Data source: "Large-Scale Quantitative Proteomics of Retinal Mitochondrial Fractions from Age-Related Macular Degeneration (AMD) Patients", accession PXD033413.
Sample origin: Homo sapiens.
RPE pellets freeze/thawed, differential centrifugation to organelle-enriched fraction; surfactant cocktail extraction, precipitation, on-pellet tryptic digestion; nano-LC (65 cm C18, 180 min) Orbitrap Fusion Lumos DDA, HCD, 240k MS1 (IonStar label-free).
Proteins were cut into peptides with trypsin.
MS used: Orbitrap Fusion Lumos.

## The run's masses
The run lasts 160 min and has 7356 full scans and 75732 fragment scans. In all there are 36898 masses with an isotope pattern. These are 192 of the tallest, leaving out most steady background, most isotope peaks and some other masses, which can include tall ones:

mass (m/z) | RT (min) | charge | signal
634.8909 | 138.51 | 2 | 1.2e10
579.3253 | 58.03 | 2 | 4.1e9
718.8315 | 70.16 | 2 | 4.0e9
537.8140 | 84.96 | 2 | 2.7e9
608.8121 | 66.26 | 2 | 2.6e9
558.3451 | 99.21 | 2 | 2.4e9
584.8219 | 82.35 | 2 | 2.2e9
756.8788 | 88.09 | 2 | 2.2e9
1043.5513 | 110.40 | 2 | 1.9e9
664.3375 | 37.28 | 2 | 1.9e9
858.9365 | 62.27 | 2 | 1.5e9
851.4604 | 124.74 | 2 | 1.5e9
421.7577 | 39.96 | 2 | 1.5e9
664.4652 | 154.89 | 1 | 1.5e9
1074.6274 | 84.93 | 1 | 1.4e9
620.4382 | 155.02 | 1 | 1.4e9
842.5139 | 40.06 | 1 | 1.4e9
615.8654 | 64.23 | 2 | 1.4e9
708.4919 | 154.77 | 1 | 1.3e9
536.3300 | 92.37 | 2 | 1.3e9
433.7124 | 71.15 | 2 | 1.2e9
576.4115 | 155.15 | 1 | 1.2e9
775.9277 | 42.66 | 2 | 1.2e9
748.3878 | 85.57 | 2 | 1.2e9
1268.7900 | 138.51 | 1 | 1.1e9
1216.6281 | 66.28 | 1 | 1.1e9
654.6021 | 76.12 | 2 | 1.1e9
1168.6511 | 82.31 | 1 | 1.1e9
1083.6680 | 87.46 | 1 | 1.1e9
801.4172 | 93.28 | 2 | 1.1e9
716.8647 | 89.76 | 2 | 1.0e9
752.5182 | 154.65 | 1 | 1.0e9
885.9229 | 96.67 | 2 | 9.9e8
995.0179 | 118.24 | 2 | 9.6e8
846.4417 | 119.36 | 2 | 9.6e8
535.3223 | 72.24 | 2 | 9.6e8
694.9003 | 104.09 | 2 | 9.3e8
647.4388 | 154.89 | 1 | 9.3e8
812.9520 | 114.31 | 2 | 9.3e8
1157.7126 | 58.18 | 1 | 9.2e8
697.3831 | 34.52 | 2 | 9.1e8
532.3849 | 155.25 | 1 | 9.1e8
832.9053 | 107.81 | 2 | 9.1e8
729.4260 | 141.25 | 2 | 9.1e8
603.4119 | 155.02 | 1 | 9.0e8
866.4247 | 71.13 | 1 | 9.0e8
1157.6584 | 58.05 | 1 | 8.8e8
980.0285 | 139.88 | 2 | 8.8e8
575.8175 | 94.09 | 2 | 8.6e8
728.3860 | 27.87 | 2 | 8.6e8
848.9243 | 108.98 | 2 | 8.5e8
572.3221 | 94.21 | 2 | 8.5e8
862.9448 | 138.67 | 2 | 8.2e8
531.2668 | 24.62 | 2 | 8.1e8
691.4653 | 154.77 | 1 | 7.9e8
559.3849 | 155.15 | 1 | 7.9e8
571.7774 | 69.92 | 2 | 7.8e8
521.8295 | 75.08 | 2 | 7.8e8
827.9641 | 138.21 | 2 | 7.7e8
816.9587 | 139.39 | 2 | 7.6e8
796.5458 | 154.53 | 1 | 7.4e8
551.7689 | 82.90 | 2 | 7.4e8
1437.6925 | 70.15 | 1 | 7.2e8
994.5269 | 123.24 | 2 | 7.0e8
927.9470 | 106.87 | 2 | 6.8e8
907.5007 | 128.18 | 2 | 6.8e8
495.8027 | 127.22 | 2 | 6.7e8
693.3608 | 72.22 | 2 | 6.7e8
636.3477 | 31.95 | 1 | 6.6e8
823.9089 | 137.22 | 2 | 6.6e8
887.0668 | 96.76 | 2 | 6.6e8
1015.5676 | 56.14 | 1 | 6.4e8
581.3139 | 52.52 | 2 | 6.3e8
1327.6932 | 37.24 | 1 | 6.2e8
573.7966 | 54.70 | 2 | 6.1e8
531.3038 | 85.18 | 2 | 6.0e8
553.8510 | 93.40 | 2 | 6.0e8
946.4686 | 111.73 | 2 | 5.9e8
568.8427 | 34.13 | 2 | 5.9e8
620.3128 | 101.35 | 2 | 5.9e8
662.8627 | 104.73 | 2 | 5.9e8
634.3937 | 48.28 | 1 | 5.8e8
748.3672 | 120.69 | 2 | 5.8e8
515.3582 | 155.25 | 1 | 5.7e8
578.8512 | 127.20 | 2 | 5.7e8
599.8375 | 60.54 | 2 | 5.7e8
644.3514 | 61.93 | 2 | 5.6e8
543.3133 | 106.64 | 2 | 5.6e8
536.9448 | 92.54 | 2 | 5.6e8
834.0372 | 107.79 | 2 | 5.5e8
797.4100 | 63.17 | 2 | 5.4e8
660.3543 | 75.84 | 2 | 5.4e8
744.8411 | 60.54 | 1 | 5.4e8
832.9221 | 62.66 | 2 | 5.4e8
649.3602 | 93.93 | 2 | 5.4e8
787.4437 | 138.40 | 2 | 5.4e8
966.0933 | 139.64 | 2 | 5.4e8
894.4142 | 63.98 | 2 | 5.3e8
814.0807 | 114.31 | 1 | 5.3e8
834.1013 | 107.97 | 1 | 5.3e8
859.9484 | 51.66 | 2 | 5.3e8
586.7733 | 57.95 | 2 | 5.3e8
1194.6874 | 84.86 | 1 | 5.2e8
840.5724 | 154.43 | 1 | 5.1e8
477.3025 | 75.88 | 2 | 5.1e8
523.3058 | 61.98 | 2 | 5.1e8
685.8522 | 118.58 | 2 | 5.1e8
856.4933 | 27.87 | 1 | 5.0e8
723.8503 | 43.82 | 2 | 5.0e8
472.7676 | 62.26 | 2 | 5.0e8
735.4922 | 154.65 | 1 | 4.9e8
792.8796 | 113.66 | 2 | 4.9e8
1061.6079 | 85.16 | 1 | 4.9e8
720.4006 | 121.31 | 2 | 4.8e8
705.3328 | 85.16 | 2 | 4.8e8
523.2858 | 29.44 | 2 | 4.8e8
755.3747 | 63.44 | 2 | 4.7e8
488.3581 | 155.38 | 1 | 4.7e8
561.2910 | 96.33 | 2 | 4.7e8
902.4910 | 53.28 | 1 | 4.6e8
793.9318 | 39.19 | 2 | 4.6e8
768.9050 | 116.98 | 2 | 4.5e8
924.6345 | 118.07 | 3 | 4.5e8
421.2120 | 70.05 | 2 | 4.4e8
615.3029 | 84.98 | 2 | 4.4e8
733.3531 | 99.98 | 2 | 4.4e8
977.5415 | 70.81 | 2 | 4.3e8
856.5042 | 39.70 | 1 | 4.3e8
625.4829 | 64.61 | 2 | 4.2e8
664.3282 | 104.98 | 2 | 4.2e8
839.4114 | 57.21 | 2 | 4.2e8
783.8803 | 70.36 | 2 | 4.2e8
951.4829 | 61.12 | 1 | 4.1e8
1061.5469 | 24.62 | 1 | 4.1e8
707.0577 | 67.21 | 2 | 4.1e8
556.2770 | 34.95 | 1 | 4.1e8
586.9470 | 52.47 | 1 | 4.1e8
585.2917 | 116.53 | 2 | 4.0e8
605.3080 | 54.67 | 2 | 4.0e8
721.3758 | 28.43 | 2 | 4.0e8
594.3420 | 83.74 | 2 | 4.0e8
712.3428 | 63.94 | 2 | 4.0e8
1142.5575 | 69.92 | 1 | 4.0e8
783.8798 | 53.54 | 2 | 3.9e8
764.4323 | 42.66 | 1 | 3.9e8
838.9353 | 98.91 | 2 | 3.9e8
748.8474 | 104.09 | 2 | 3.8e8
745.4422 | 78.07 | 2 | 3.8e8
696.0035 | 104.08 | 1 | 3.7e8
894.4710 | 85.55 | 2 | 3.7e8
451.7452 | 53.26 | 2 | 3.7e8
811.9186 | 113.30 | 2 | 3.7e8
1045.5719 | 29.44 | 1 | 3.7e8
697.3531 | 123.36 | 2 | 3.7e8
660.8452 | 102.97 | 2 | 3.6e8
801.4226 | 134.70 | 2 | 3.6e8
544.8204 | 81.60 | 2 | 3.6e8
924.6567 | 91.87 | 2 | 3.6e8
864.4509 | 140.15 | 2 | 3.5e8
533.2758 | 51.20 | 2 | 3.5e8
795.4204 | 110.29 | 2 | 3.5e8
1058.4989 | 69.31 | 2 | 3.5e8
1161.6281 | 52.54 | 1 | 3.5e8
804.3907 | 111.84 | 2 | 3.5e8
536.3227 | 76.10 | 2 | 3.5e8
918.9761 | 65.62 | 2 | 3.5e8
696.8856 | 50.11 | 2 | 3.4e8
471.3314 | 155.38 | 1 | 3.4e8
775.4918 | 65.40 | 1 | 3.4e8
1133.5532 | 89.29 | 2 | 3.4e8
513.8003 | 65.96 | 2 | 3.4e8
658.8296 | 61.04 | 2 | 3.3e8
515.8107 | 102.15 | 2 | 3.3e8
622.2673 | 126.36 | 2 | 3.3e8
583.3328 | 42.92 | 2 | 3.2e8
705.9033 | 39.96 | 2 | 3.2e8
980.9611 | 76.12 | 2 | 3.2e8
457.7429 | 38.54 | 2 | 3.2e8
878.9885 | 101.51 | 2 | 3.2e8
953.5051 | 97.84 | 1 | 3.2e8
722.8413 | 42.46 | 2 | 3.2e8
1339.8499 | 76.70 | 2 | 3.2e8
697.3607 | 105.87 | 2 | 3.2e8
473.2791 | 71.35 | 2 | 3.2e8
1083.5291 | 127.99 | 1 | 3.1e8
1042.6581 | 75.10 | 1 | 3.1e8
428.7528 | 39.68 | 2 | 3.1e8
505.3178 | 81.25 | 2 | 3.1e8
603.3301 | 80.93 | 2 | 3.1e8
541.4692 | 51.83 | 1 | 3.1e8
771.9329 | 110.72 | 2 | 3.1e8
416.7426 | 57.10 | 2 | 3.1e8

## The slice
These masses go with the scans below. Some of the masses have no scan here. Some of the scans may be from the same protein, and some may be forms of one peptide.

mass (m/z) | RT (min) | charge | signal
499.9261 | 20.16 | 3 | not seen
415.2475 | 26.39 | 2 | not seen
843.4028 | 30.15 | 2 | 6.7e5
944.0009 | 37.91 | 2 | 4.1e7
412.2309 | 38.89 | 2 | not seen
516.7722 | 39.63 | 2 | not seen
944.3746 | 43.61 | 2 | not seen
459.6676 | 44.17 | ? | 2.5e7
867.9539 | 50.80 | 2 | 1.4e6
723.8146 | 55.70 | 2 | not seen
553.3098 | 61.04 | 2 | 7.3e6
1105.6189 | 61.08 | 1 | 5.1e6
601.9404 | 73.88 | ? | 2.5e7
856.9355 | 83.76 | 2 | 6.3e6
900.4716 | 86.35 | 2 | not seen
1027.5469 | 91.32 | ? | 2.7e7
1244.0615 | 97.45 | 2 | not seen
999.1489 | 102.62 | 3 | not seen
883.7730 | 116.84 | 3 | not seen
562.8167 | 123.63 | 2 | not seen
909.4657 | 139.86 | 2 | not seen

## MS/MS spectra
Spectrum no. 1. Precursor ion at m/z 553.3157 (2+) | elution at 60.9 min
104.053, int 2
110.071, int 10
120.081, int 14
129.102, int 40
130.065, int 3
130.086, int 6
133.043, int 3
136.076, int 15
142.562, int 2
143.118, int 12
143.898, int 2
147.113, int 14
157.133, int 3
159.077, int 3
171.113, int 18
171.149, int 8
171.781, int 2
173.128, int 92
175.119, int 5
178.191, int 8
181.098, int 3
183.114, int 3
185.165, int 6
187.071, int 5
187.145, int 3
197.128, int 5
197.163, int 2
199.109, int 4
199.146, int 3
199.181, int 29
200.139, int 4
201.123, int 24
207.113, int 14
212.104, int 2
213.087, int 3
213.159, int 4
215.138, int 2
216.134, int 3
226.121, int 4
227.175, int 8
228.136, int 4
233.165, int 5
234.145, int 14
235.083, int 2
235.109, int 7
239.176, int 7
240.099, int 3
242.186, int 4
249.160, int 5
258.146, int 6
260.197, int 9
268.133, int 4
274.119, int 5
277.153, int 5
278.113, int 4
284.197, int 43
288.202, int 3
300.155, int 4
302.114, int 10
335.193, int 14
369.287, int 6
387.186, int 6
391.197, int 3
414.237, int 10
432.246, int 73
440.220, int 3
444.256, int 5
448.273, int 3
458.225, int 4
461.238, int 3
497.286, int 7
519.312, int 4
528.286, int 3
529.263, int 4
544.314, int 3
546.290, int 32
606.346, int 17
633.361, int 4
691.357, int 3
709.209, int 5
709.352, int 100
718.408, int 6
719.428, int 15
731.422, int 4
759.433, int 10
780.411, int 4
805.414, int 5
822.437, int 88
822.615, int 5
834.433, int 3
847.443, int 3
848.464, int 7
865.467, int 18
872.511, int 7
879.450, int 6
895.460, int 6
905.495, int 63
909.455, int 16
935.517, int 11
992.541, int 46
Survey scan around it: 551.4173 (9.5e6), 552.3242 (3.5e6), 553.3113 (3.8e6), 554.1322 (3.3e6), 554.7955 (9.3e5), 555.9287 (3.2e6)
What it could be: {"LGIIYNPTSK": 0.99}
Fragment annotation: 709.352 (y6), 822.437 (y7), 432.246 (y4), 992.541 (y9), 284.197 (b3), 129.102 (y1-H2O), 546.290 (y5), 199.181 (internal II-CO), 171.113 (b2), 136.076 (Imm-Y), 335.193 (y3), 234.145 (y2), 147.113 (y1), 143.118 (a2), 935.517 (y8), 414.237 (y4-H2O), 227.175 (internal II), 130.086 (y1-NH3), 249.160 (internal IY-CO), 805.414 (y7-NH3), 277.153 (internal IY), 278.113 (internal YN), 199.109 (internal PT), 529.263 (y5-NH3), 544.314 (precursor-H2O++), 391.197 (internal IYN), 181.098 (internal PT-H2O), 216.134 (y2-H2O), 212.104 (internal NP)
Looks chimeric with: SLGEISALTSK/2 at m/z 553.31, with 201.123 (b2), 258.146 (b3), 387.186 (b4), 448.273 (y4), 519.312 (y5), 606.346 (y6), 719.428 (y7), 905.495 (y9)

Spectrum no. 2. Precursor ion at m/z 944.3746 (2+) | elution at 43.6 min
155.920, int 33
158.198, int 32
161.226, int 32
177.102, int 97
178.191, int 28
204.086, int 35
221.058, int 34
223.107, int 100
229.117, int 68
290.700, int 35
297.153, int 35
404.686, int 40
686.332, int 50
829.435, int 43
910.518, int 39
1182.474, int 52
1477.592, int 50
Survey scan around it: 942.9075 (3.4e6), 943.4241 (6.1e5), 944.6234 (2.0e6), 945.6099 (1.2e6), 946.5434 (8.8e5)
What it could be: {"VEAKEESEESDEDMGFG": 0.90}
Fragment annotation: 223.107 (y2), 229.117 (b2), 1477.592 (b13), 686.332 (b6)

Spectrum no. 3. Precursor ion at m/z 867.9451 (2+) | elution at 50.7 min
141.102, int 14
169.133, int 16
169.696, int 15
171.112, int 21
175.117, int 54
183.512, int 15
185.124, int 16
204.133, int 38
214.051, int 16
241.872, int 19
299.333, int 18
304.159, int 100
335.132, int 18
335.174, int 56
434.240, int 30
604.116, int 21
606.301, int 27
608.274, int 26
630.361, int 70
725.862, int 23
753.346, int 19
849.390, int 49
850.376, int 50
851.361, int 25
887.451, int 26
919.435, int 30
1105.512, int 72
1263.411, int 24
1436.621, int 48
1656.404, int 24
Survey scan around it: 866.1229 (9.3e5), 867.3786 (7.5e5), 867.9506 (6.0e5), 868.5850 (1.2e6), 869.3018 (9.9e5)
What it could be: {"VANPSHLEAADPVVMGK": 0.99}
Fragment annotation: 1105.512 (b11), 630.361 (y6), 335.174 (y3), 204.133 (y2), 434.240 (y4), 606.301 (b6), 887.451 (y9), 725.862 (y14++), 171.112 (b2)

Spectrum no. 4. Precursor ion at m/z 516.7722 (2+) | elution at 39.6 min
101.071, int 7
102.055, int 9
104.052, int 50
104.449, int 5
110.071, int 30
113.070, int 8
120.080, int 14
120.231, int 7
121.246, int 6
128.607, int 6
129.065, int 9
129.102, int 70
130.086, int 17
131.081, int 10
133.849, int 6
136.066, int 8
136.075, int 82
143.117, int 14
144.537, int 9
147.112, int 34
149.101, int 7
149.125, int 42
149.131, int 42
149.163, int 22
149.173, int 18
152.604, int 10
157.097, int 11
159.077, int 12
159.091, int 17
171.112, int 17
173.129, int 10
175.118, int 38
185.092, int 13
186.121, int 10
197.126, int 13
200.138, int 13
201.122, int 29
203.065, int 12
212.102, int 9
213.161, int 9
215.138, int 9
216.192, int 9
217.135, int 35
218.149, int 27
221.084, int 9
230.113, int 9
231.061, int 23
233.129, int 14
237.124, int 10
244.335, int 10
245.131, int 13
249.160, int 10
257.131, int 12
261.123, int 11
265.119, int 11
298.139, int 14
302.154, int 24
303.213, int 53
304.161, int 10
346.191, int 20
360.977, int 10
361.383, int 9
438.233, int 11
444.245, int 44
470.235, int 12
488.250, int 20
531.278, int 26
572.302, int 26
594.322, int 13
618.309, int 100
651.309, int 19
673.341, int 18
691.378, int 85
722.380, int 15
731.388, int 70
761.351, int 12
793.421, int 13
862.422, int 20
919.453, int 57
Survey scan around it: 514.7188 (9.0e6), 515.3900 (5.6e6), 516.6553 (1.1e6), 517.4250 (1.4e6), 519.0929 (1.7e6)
What it could be: {"LGMISSPEAK": 0.99}
Fragment annotation: 618.309 (y6), 129.102 (y1-H2O), 731.388 (y7), 919.453 (y9), 104.052 (Imm-M), 444.245 (y4), 147.112 (y1), 201.122 (y2-NH3), 218.149 (y2), 531.278 (y5), 302.154 (b3), 862.422 (y8), 171.112 (b2), 130.086 (y1-NH3), 143.117 (a2), 298.139 (internal PEA), 200.138 (y2-H2O), 102.055 (Imm-E)

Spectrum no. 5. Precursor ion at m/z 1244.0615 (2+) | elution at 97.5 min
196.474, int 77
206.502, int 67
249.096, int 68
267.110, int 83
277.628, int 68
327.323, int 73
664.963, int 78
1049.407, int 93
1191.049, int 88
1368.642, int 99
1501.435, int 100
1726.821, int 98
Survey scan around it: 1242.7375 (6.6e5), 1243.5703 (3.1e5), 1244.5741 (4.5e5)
What it could be: {"EHDSYQVC[Carbamidomethyl]VTDLNTTLDNFSK isolated at M+1": 0.60}
Fragment annotation: 1368.642 (y12), 1726.821 (y15), 267.110 (b2), 249.096 (b2-H2O)

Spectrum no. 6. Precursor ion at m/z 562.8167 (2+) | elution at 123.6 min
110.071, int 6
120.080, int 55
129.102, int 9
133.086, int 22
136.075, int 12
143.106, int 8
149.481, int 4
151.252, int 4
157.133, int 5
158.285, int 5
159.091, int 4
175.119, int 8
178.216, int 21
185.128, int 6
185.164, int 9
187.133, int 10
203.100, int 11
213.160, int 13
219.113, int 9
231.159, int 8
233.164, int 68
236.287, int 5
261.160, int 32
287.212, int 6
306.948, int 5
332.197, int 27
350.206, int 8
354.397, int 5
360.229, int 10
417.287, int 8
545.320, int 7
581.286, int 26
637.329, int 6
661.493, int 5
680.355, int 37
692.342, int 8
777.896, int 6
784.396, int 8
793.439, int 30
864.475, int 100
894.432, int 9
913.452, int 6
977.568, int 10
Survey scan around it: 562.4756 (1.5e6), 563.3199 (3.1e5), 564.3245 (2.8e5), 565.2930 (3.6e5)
What it could be: {"FLALVC[Carbamidomethyl]FVR": 0.99}
Fragment annotation: 864.475 (y7), 233.164 (a2), 120.080 (Imm-F), 680.355 (y5), 261.160 (b2), 793.439 (y6), 332.197 (b3), 581.286 (y4), 213.160 (internal LV), 977.568 (y8), 185.164 (internal LV-CO), 175.119 (y1), 185.128 (internal LA), 157.133 (internal LA-CO)

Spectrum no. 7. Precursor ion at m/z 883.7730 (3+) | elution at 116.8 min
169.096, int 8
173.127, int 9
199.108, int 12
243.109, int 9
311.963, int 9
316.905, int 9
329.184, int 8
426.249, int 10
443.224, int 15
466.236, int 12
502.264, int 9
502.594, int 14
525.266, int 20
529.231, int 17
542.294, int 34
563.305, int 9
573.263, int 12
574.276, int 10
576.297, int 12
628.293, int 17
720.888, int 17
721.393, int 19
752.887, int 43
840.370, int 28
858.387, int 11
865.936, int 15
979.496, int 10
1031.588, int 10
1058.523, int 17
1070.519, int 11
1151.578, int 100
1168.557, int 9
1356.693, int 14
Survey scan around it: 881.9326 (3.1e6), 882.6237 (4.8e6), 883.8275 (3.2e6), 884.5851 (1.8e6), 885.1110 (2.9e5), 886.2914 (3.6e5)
What it could be: {"SIQNVPESSGAVETVPAFQEITSMK": 0.90}
Fragment annotation: 1151.578 (y10), 542.294 (b5), 525.266 (b5-NH3), 529.231 (internal PESSGA), 443.224 (b4), 466.236 (y4), 576.297 (y10++), 1070.519 (b11), 173.127 (a2), 329.184 (b3)

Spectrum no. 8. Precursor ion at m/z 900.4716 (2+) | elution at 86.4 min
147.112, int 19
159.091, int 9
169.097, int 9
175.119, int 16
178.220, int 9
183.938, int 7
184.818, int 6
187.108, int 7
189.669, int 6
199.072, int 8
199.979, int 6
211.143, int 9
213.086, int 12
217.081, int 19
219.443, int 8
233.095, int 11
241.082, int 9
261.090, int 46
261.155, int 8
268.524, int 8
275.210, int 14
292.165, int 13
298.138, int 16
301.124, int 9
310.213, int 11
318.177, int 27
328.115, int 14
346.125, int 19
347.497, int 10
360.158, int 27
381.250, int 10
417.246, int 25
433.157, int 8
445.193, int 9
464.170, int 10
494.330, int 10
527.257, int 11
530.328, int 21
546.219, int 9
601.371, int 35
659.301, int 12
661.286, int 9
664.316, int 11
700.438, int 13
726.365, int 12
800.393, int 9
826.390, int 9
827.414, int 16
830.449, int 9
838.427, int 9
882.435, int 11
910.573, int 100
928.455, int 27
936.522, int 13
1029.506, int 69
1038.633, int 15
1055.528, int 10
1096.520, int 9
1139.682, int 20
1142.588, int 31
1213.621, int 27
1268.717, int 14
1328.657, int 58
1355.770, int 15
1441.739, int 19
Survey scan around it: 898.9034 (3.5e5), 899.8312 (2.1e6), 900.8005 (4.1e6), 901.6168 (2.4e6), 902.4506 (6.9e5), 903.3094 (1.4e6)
What it could be: {"VSEESETQPLVALVGNK": 0.99}
Fragment annotation: 910.573 (y9), 601.371 (y6), 318.177 (y3), 417.246 (y4), 530.328 (y5), 1139.682 (y11), 346.125 (internal SEE), 147.112 (y1), 298.138 (b3-H2O), 1038.633 (y10), 1355.770 (y13), 328.115 (internal SEE-H2O), 1268.717 (y12), 700.438 (y7), 310.213 (internal PLV), 381.250 (internal PLVA), 494.330 (internal PLVAL), 445.193 (b4), 169.097 (b2-H2O), 433.157 (internal SEES), 261.155 (y2), 187.108 (b2)

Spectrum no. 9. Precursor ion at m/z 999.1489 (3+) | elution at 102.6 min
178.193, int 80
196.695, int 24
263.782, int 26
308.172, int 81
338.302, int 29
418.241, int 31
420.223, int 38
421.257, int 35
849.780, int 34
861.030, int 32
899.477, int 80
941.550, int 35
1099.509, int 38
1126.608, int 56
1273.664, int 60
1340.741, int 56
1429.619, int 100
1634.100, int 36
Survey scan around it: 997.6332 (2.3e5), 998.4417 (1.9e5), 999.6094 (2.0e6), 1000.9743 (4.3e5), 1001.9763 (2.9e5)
What it could be: {"AVHLFVDSLVNQDKPSFAFQC[Carbamidomethyl]TDSNR": 0.60}
Fragment annotation: 1429.619 (y12), 308.172 (b3), 421.257 (b4)

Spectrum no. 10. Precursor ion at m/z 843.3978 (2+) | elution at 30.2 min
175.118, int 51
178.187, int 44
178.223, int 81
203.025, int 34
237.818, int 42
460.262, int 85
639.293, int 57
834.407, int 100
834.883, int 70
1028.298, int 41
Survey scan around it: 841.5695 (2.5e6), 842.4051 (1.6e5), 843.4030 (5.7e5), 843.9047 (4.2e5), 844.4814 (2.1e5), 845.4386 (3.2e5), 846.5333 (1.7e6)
What it could be: {"MELHQLTEEDRER": 0.90}
Fragment annotation: 834.407 (precursor-H2O++), 460.262 (y3), 834.883 (precursor-NH3++), 639.293 (b5), 175.118 (y1)

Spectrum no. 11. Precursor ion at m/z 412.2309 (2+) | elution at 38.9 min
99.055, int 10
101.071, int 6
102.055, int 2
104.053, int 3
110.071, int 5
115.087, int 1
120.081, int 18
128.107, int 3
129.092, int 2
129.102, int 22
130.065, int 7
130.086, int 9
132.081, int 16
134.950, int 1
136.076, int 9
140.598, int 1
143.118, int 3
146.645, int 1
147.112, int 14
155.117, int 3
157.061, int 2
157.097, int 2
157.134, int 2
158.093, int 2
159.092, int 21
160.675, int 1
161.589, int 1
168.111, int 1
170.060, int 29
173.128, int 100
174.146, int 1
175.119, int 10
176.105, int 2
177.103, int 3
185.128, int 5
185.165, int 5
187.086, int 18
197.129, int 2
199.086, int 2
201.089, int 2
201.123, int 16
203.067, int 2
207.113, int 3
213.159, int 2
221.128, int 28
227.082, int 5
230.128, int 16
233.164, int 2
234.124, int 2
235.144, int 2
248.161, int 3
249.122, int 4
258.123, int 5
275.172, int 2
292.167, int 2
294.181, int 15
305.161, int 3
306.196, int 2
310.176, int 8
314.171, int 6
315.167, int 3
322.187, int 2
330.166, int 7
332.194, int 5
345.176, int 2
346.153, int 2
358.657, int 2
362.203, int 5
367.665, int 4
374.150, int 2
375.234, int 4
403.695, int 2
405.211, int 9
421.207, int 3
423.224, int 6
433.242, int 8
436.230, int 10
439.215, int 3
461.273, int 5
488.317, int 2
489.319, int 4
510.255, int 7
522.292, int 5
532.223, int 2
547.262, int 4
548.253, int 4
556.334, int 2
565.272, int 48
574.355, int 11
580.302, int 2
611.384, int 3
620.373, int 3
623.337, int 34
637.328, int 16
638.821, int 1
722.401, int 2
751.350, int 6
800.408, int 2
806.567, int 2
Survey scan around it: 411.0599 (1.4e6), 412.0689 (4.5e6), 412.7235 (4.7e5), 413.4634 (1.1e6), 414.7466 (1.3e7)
What it could be: {"TVTVEFK": 0.99}
Fragment annotation: 173.128 (a2), 623.337 (y5), 129.102 (y1-H2O), 120.081 (Imm-F), 201.123 (b2), 294.181 (y2), 147.112 (y1), 130.086 (y1-NH3), 405.211 (y3-H2O), 330.166 (internal TVE), 423.224 (y3), 522.292 (y4), 102.055 (Imm-E), 722.401 (y6)

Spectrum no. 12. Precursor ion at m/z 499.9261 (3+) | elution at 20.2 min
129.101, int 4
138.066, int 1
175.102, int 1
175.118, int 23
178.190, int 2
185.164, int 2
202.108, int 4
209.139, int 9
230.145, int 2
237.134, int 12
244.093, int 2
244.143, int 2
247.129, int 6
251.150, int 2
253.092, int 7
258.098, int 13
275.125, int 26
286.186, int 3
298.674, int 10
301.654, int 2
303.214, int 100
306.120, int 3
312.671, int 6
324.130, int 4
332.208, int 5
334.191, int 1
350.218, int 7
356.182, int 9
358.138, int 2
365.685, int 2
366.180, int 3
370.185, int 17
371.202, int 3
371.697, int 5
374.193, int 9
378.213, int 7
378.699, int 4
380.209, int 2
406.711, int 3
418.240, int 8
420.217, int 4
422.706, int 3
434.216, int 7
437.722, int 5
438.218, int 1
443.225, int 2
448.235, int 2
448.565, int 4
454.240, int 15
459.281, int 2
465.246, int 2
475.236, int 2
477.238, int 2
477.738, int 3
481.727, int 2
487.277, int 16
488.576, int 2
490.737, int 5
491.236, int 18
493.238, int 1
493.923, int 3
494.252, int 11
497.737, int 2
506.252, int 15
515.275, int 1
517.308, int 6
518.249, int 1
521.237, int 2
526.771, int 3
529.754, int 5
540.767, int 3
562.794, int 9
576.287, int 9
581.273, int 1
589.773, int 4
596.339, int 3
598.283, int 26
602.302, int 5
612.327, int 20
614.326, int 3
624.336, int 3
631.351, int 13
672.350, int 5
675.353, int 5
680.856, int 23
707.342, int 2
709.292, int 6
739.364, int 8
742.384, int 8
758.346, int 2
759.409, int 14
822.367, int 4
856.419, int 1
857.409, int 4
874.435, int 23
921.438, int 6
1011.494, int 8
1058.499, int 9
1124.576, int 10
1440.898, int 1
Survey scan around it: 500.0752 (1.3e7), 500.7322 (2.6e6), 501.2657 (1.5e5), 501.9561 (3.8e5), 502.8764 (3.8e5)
What it could be: {"HHVLHDQNVDKR": 0.99}
Fragment annotation: 303.214 (y2), 598.283 (b10++), 275.125 (b2), 874.435 (y7), 680.856 (y11++), 175.118 (y1), 612.327 (y10++), 491.236 (b8++), 370.185 (b6++), 487.277 (b4), 506.252 (y8++), 454.240 (y11+++), 759.409 (y6), 631.351 (y5), 237.134 (internal HV), 494.252 (precursor-NH3+++), 1124.576 (y9), 374.193 (b3), 209.139 (internal HV-CO), 562.794 (y9++), 356.182 (b3-H2O), 739.364 (b6), 418.240 (y3), 1011.494 (y8), 742.384 (y6-NH3), 350.218 (internal HVL), 434.216 (b7++), 253.092 (internal HD), 247.129 (a2), 517.308 (y4), 312.671 (b5++), 437.722 (y7++), 672.350 (y11-NH3++), 371.697 (y6-NH3++), 589.773 (b10-NH3++), 857.409 (y7-NH3), 286.186 (y2-NH3), 624.336 (b5), 540.767 (b9++), 614.326 (y5-NH3), 493.923 (precursor-H2O+++), 371.202 (y6-H2O++), 596.339 (a5), 251.150 (internal LH), 497.737 (y8-NH3++), 380.209 (y6++), 244.093 (internal DQ), 459.281 (a4), 244.143 (b4++), 465.246 (internal VLHD), 856.419 (y7-H2O), 138.066 (b2++)

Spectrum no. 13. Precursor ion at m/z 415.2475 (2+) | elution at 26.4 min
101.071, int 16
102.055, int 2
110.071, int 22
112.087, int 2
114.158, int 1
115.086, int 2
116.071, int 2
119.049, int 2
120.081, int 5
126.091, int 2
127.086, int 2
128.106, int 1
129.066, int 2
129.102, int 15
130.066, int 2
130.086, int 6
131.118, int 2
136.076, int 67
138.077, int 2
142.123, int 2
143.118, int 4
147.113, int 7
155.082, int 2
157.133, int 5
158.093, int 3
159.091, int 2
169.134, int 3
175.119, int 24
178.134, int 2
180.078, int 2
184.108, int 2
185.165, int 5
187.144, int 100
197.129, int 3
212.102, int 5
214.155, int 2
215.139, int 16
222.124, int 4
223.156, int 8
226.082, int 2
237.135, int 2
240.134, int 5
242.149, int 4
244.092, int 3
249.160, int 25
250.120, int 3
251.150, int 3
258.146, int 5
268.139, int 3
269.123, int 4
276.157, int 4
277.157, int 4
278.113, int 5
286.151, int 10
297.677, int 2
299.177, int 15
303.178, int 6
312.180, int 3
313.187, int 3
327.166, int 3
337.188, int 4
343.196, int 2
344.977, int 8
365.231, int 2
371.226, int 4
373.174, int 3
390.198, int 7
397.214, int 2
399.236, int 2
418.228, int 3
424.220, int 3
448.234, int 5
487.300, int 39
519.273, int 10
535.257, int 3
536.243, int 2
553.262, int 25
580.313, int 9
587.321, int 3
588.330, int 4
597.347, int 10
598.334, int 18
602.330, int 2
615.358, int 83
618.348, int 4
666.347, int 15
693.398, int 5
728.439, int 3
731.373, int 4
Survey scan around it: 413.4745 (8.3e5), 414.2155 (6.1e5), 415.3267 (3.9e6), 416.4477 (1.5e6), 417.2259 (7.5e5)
What it could be: {"TLQAIQR": 0.98}
Fragment annotation: 187.144 (a2), 615.358 (y5), 487.300 (y4), 175.119 (y1), 598.334 (y5-NH3), 101.071 (Imm-Q), 215.139 (b2), 286.151 (y2-NH3), 303.178 (y2), 242.149 (internal LQ), 158.093 (y1-NH3), 313.187 (internal LQA), 728.439 (y6), 197.129 (b2-H2O), 343.196 (b3), 399.236 (y3-NH3), 214.155 (internal LQ-CO), 112.087 (Imm-R-NH3)

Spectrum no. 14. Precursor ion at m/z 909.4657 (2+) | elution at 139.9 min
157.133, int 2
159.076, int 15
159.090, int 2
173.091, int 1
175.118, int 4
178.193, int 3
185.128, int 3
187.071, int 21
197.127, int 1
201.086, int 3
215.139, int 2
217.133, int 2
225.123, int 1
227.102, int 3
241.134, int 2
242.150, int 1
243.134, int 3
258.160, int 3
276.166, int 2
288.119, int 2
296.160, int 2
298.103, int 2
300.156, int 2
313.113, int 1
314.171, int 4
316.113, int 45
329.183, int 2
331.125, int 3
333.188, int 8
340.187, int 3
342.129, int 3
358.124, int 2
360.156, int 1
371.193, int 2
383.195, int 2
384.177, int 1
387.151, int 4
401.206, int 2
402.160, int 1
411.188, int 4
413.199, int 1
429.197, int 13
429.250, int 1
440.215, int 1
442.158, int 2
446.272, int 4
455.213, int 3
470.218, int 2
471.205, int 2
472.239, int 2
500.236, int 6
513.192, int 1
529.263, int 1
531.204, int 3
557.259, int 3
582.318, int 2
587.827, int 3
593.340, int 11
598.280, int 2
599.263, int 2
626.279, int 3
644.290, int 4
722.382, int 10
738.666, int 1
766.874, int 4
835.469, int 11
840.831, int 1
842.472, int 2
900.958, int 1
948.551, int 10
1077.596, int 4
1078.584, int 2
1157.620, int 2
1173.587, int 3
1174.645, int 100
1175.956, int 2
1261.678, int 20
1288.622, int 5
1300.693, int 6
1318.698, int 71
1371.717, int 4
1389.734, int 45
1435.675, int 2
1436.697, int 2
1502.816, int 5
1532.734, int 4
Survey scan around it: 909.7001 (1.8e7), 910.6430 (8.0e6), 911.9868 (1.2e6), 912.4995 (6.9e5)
What it could be: {"DAELAGSPELLEFLGTR": 0.99}
Fragment annotation: 1174.645 (y10), 1318.698 (y12), 316.113 (b3), 1389.734 (y13), 187.071 (b2), 1261.678 (y11), 159.076 (a2), 429.197 (b4), 593.340 (y5), 835.469 (y7), 722.382 (y6), 948.551 (y8), 333.188 (y3), 1300.693 (y12-H2O), 500.236 (b5), 1502.816 (y14), 314.171 (internal AEL), 175.118 (y1), 644.290 (b7), 446.272 (y4), 411.188 (b4-H2O), 1371.717 (y13-H2O), 1077.596 (y9), 340.187 (internal PEL), 587.827 (y10++), 201.086 (internal AE), 243.134 (internal EL), 185.128 (internal LA), 227.102 (internal PE), 557.259 (b6), 626.279 (b7-H2O), 215.139 (internal EL-CO), 288.119 (a3), 298.103 (b3-H2O), 296.160 (internal AEL-H2O), 472.239 (a5), 1157.620 (y10-NH3), 329.183 (internal LAGS), 371.193 (internal ELAG), 276.166 (y2), 157.133 (internal LA-CO), 242.150 (internal LAG), 529.263 (a6), 900.958 (precursor-NH3++), 173.091 (internal AE-CO), 225.123 (internal EL-H2O)

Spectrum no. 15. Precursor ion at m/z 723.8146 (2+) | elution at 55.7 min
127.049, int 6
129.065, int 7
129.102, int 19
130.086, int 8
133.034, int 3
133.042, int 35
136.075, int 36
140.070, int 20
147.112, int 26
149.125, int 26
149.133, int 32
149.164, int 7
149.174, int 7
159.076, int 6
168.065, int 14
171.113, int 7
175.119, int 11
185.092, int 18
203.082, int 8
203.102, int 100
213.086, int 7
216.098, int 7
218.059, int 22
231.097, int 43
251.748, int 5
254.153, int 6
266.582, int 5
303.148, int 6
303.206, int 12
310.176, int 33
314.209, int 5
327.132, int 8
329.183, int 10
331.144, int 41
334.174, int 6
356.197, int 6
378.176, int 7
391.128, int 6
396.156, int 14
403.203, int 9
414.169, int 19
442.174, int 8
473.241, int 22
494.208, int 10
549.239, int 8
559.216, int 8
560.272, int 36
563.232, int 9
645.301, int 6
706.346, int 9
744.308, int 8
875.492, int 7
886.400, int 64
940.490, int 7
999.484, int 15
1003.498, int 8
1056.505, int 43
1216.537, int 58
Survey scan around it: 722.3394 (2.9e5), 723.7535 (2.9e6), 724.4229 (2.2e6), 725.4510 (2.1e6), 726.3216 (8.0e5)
What it could be: {"TEC[Carbamidomethyl]GLYYSYYK": 0.99}
Fragment annotation: 203.102 (a2), 886.400 (y6), 1216.537 (y9), 231.097 (b2), 1056.505 (y8), 331.144 (internal C[Carbamidomethyl]GL), 136.075 (Imm-Y), 560.272 (y4), 133.042 (Imm-C(cam)), 310.176 (y2), 147.112 (y1), 218.059 (internal C[Carbamidomethyl]G), 473.241 (y3), 129.102 (y1-H2O), 414.169 (internal YYS), 999.484 (y7), 396.156 (internal YYS-H2O), 494.208 (internal C[Carbamidomethyl]GLY), 327.132 (internal YY), 130.086 (y1-NH3), 171.113 (internal GL), 213.086 (b2-H2O), 334.174 (internal GLY), 391.128 (b3)

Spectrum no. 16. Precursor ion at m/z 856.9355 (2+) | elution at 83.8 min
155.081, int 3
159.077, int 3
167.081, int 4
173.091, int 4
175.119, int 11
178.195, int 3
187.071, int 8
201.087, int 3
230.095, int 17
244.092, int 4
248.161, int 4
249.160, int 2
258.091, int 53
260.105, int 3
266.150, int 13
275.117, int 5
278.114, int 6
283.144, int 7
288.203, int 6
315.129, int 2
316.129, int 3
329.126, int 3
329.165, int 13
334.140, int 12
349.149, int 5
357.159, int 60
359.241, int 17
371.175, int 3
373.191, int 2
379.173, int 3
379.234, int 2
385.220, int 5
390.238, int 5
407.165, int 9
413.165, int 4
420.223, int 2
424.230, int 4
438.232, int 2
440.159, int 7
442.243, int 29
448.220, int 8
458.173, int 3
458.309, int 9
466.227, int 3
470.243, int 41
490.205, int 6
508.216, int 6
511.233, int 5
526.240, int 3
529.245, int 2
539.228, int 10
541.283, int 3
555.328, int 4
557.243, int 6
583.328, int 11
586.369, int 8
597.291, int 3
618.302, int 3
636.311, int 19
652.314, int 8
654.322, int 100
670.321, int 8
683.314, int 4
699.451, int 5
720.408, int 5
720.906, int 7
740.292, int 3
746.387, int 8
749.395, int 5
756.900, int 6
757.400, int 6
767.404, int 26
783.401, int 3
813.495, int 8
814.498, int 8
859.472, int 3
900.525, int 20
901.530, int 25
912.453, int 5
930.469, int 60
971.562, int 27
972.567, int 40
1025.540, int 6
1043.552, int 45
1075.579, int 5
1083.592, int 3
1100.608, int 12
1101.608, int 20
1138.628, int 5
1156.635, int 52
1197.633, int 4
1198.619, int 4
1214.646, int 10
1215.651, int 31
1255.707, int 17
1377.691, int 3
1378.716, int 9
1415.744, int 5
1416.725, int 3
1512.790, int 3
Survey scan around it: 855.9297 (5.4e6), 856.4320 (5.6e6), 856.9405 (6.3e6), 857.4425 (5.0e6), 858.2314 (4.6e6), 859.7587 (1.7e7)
What it could be: {"EAPC[Carbamidomethyl]VLIYIPDGHTK": 0.99}
Fragment annotation: 654.322 (y6), 357.159 (internal PC[Carbamidomethyl]V), 930.469 (y8), 1156.635 (y10), 1043.552 (y9), 470.243 (internal PC[Carbamidomethyl]VL), 442.243 (y4), 767.404 (y7), 636.311 (y6-H2O), 1255.707 (y11), 583.328 (internal PC[Carbamidomethyl]VLI), 539.228 (b5-H2O), 652.314 (b6-H2O), 670.321 (b6), 746.387 (internal PC[Carbamidomethyl]VLIY), 440.159 (b4-H2O), 508.216 (internal PDGHT), 557.243 (b5), 757.400 (y13++ iso1), 1025.540 (y9-H2O), 756.900 (y13++), 912.453 (y8-H2O), 390.238 (internal LIY), 385.220 (y3), 1138.628 (y10-H2O), 749.395 (y7-H2O), 1415.744 (y12), 173.091 (a2), 424.230 (y4-H2O), 248.161 (y2), 783.401 (b7), 458.173 (b4), 201.087 (b2), 1512.790 (y13), 329.126 (internal APC[Carbamidomethyl]), 529.245 (a5), 373.191 (internal C[Carbamidomethyl]VL)
Looks chimeric with: GEFYNEASNLQVAIR/2 at m/z 855.92, with 175.119 (y1), 187.071 (b2), 288.203 (y2), 334.140 (b3), 359.241 (y3), 458.309 (y4), 586.369 (y5), 699.451 (y6), 740.292 (b6), 813.495 (y7), 900.525 (y8), 971.562 (y9), 1100.608 (y10), 1214.646 (y11)

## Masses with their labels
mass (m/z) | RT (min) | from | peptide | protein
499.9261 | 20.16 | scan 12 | HHVLHDQNVDKR | OGDH
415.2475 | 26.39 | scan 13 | TLQAIQR | CTNNAL1
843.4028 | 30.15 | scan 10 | MELHQLTEEDRER | SYNE2
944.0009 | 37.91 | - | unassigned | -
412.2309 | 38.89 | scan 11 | TVTVEFK | SEC24C
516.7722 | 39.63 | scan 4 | LGMISSPEAK | SYNE2
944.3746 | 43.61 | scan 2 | VEAKEESEESDEDMGFG | RPLP0 (or a close relative)
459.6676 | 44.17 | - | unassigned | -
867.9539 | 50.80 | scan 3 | VANPSHLEAADPVVMGK | OGDH
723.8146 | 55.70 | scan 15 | TEC[Carbamidomethyl]GLYYSYYK | DPY19L3
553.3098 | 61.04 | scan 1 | LGIIYNPTSK | UGGT2
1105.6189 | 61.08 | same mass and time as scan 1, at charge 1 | LGIIYNPTSK | UGGT2
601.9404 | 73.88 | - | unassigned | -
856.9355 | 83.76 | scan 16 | EAPC[Carbamidomethyl]VLIYIPDGHTK | EPRS1
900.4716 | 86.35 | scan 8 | VSEESETQPLVALVGNK | RAB28
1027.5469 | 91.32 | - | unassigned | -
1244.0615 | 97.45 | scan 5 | EHDSYQVC[Carbamidomethyl]VTDLNTTLDNFSK isolated at M+1 (uncertain) | SYNE2, if the peptide is right
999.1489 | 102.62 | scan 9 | AVHLFVDSLVNQDKPSFAFQC[Carbamidomethyl]TDSNR (uncertain) | LIPG, if the peptide is right
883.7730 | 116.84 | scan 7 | SIQNVPESSGAVETVPAFQEITSMK | SYNE2
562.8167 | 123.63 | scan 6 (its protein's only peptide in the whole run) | FLALVC[Carbamidomethyl]FVR | RRAGD (rests on one peptide)
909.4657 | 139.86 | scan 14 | DAELAGSPELLEFLGTR | HS1BP3

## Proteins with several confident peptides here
- Scans 3 and 12: 2 peptides of 2-oxoglutarate dehydrogenase complex component E1 (OGDH, Q02218). These scans cover residues 371-387 and 687-698 of its 1023 residues.
- Scans 4, 7 and 10: 3 peptides of Nesprin-2 (SYNE2, Q8WXH0). These scans cover residues 1669-1681, 3317-3326 and 3537-3561 of its 6885 residues. Scan 5 may belong here too.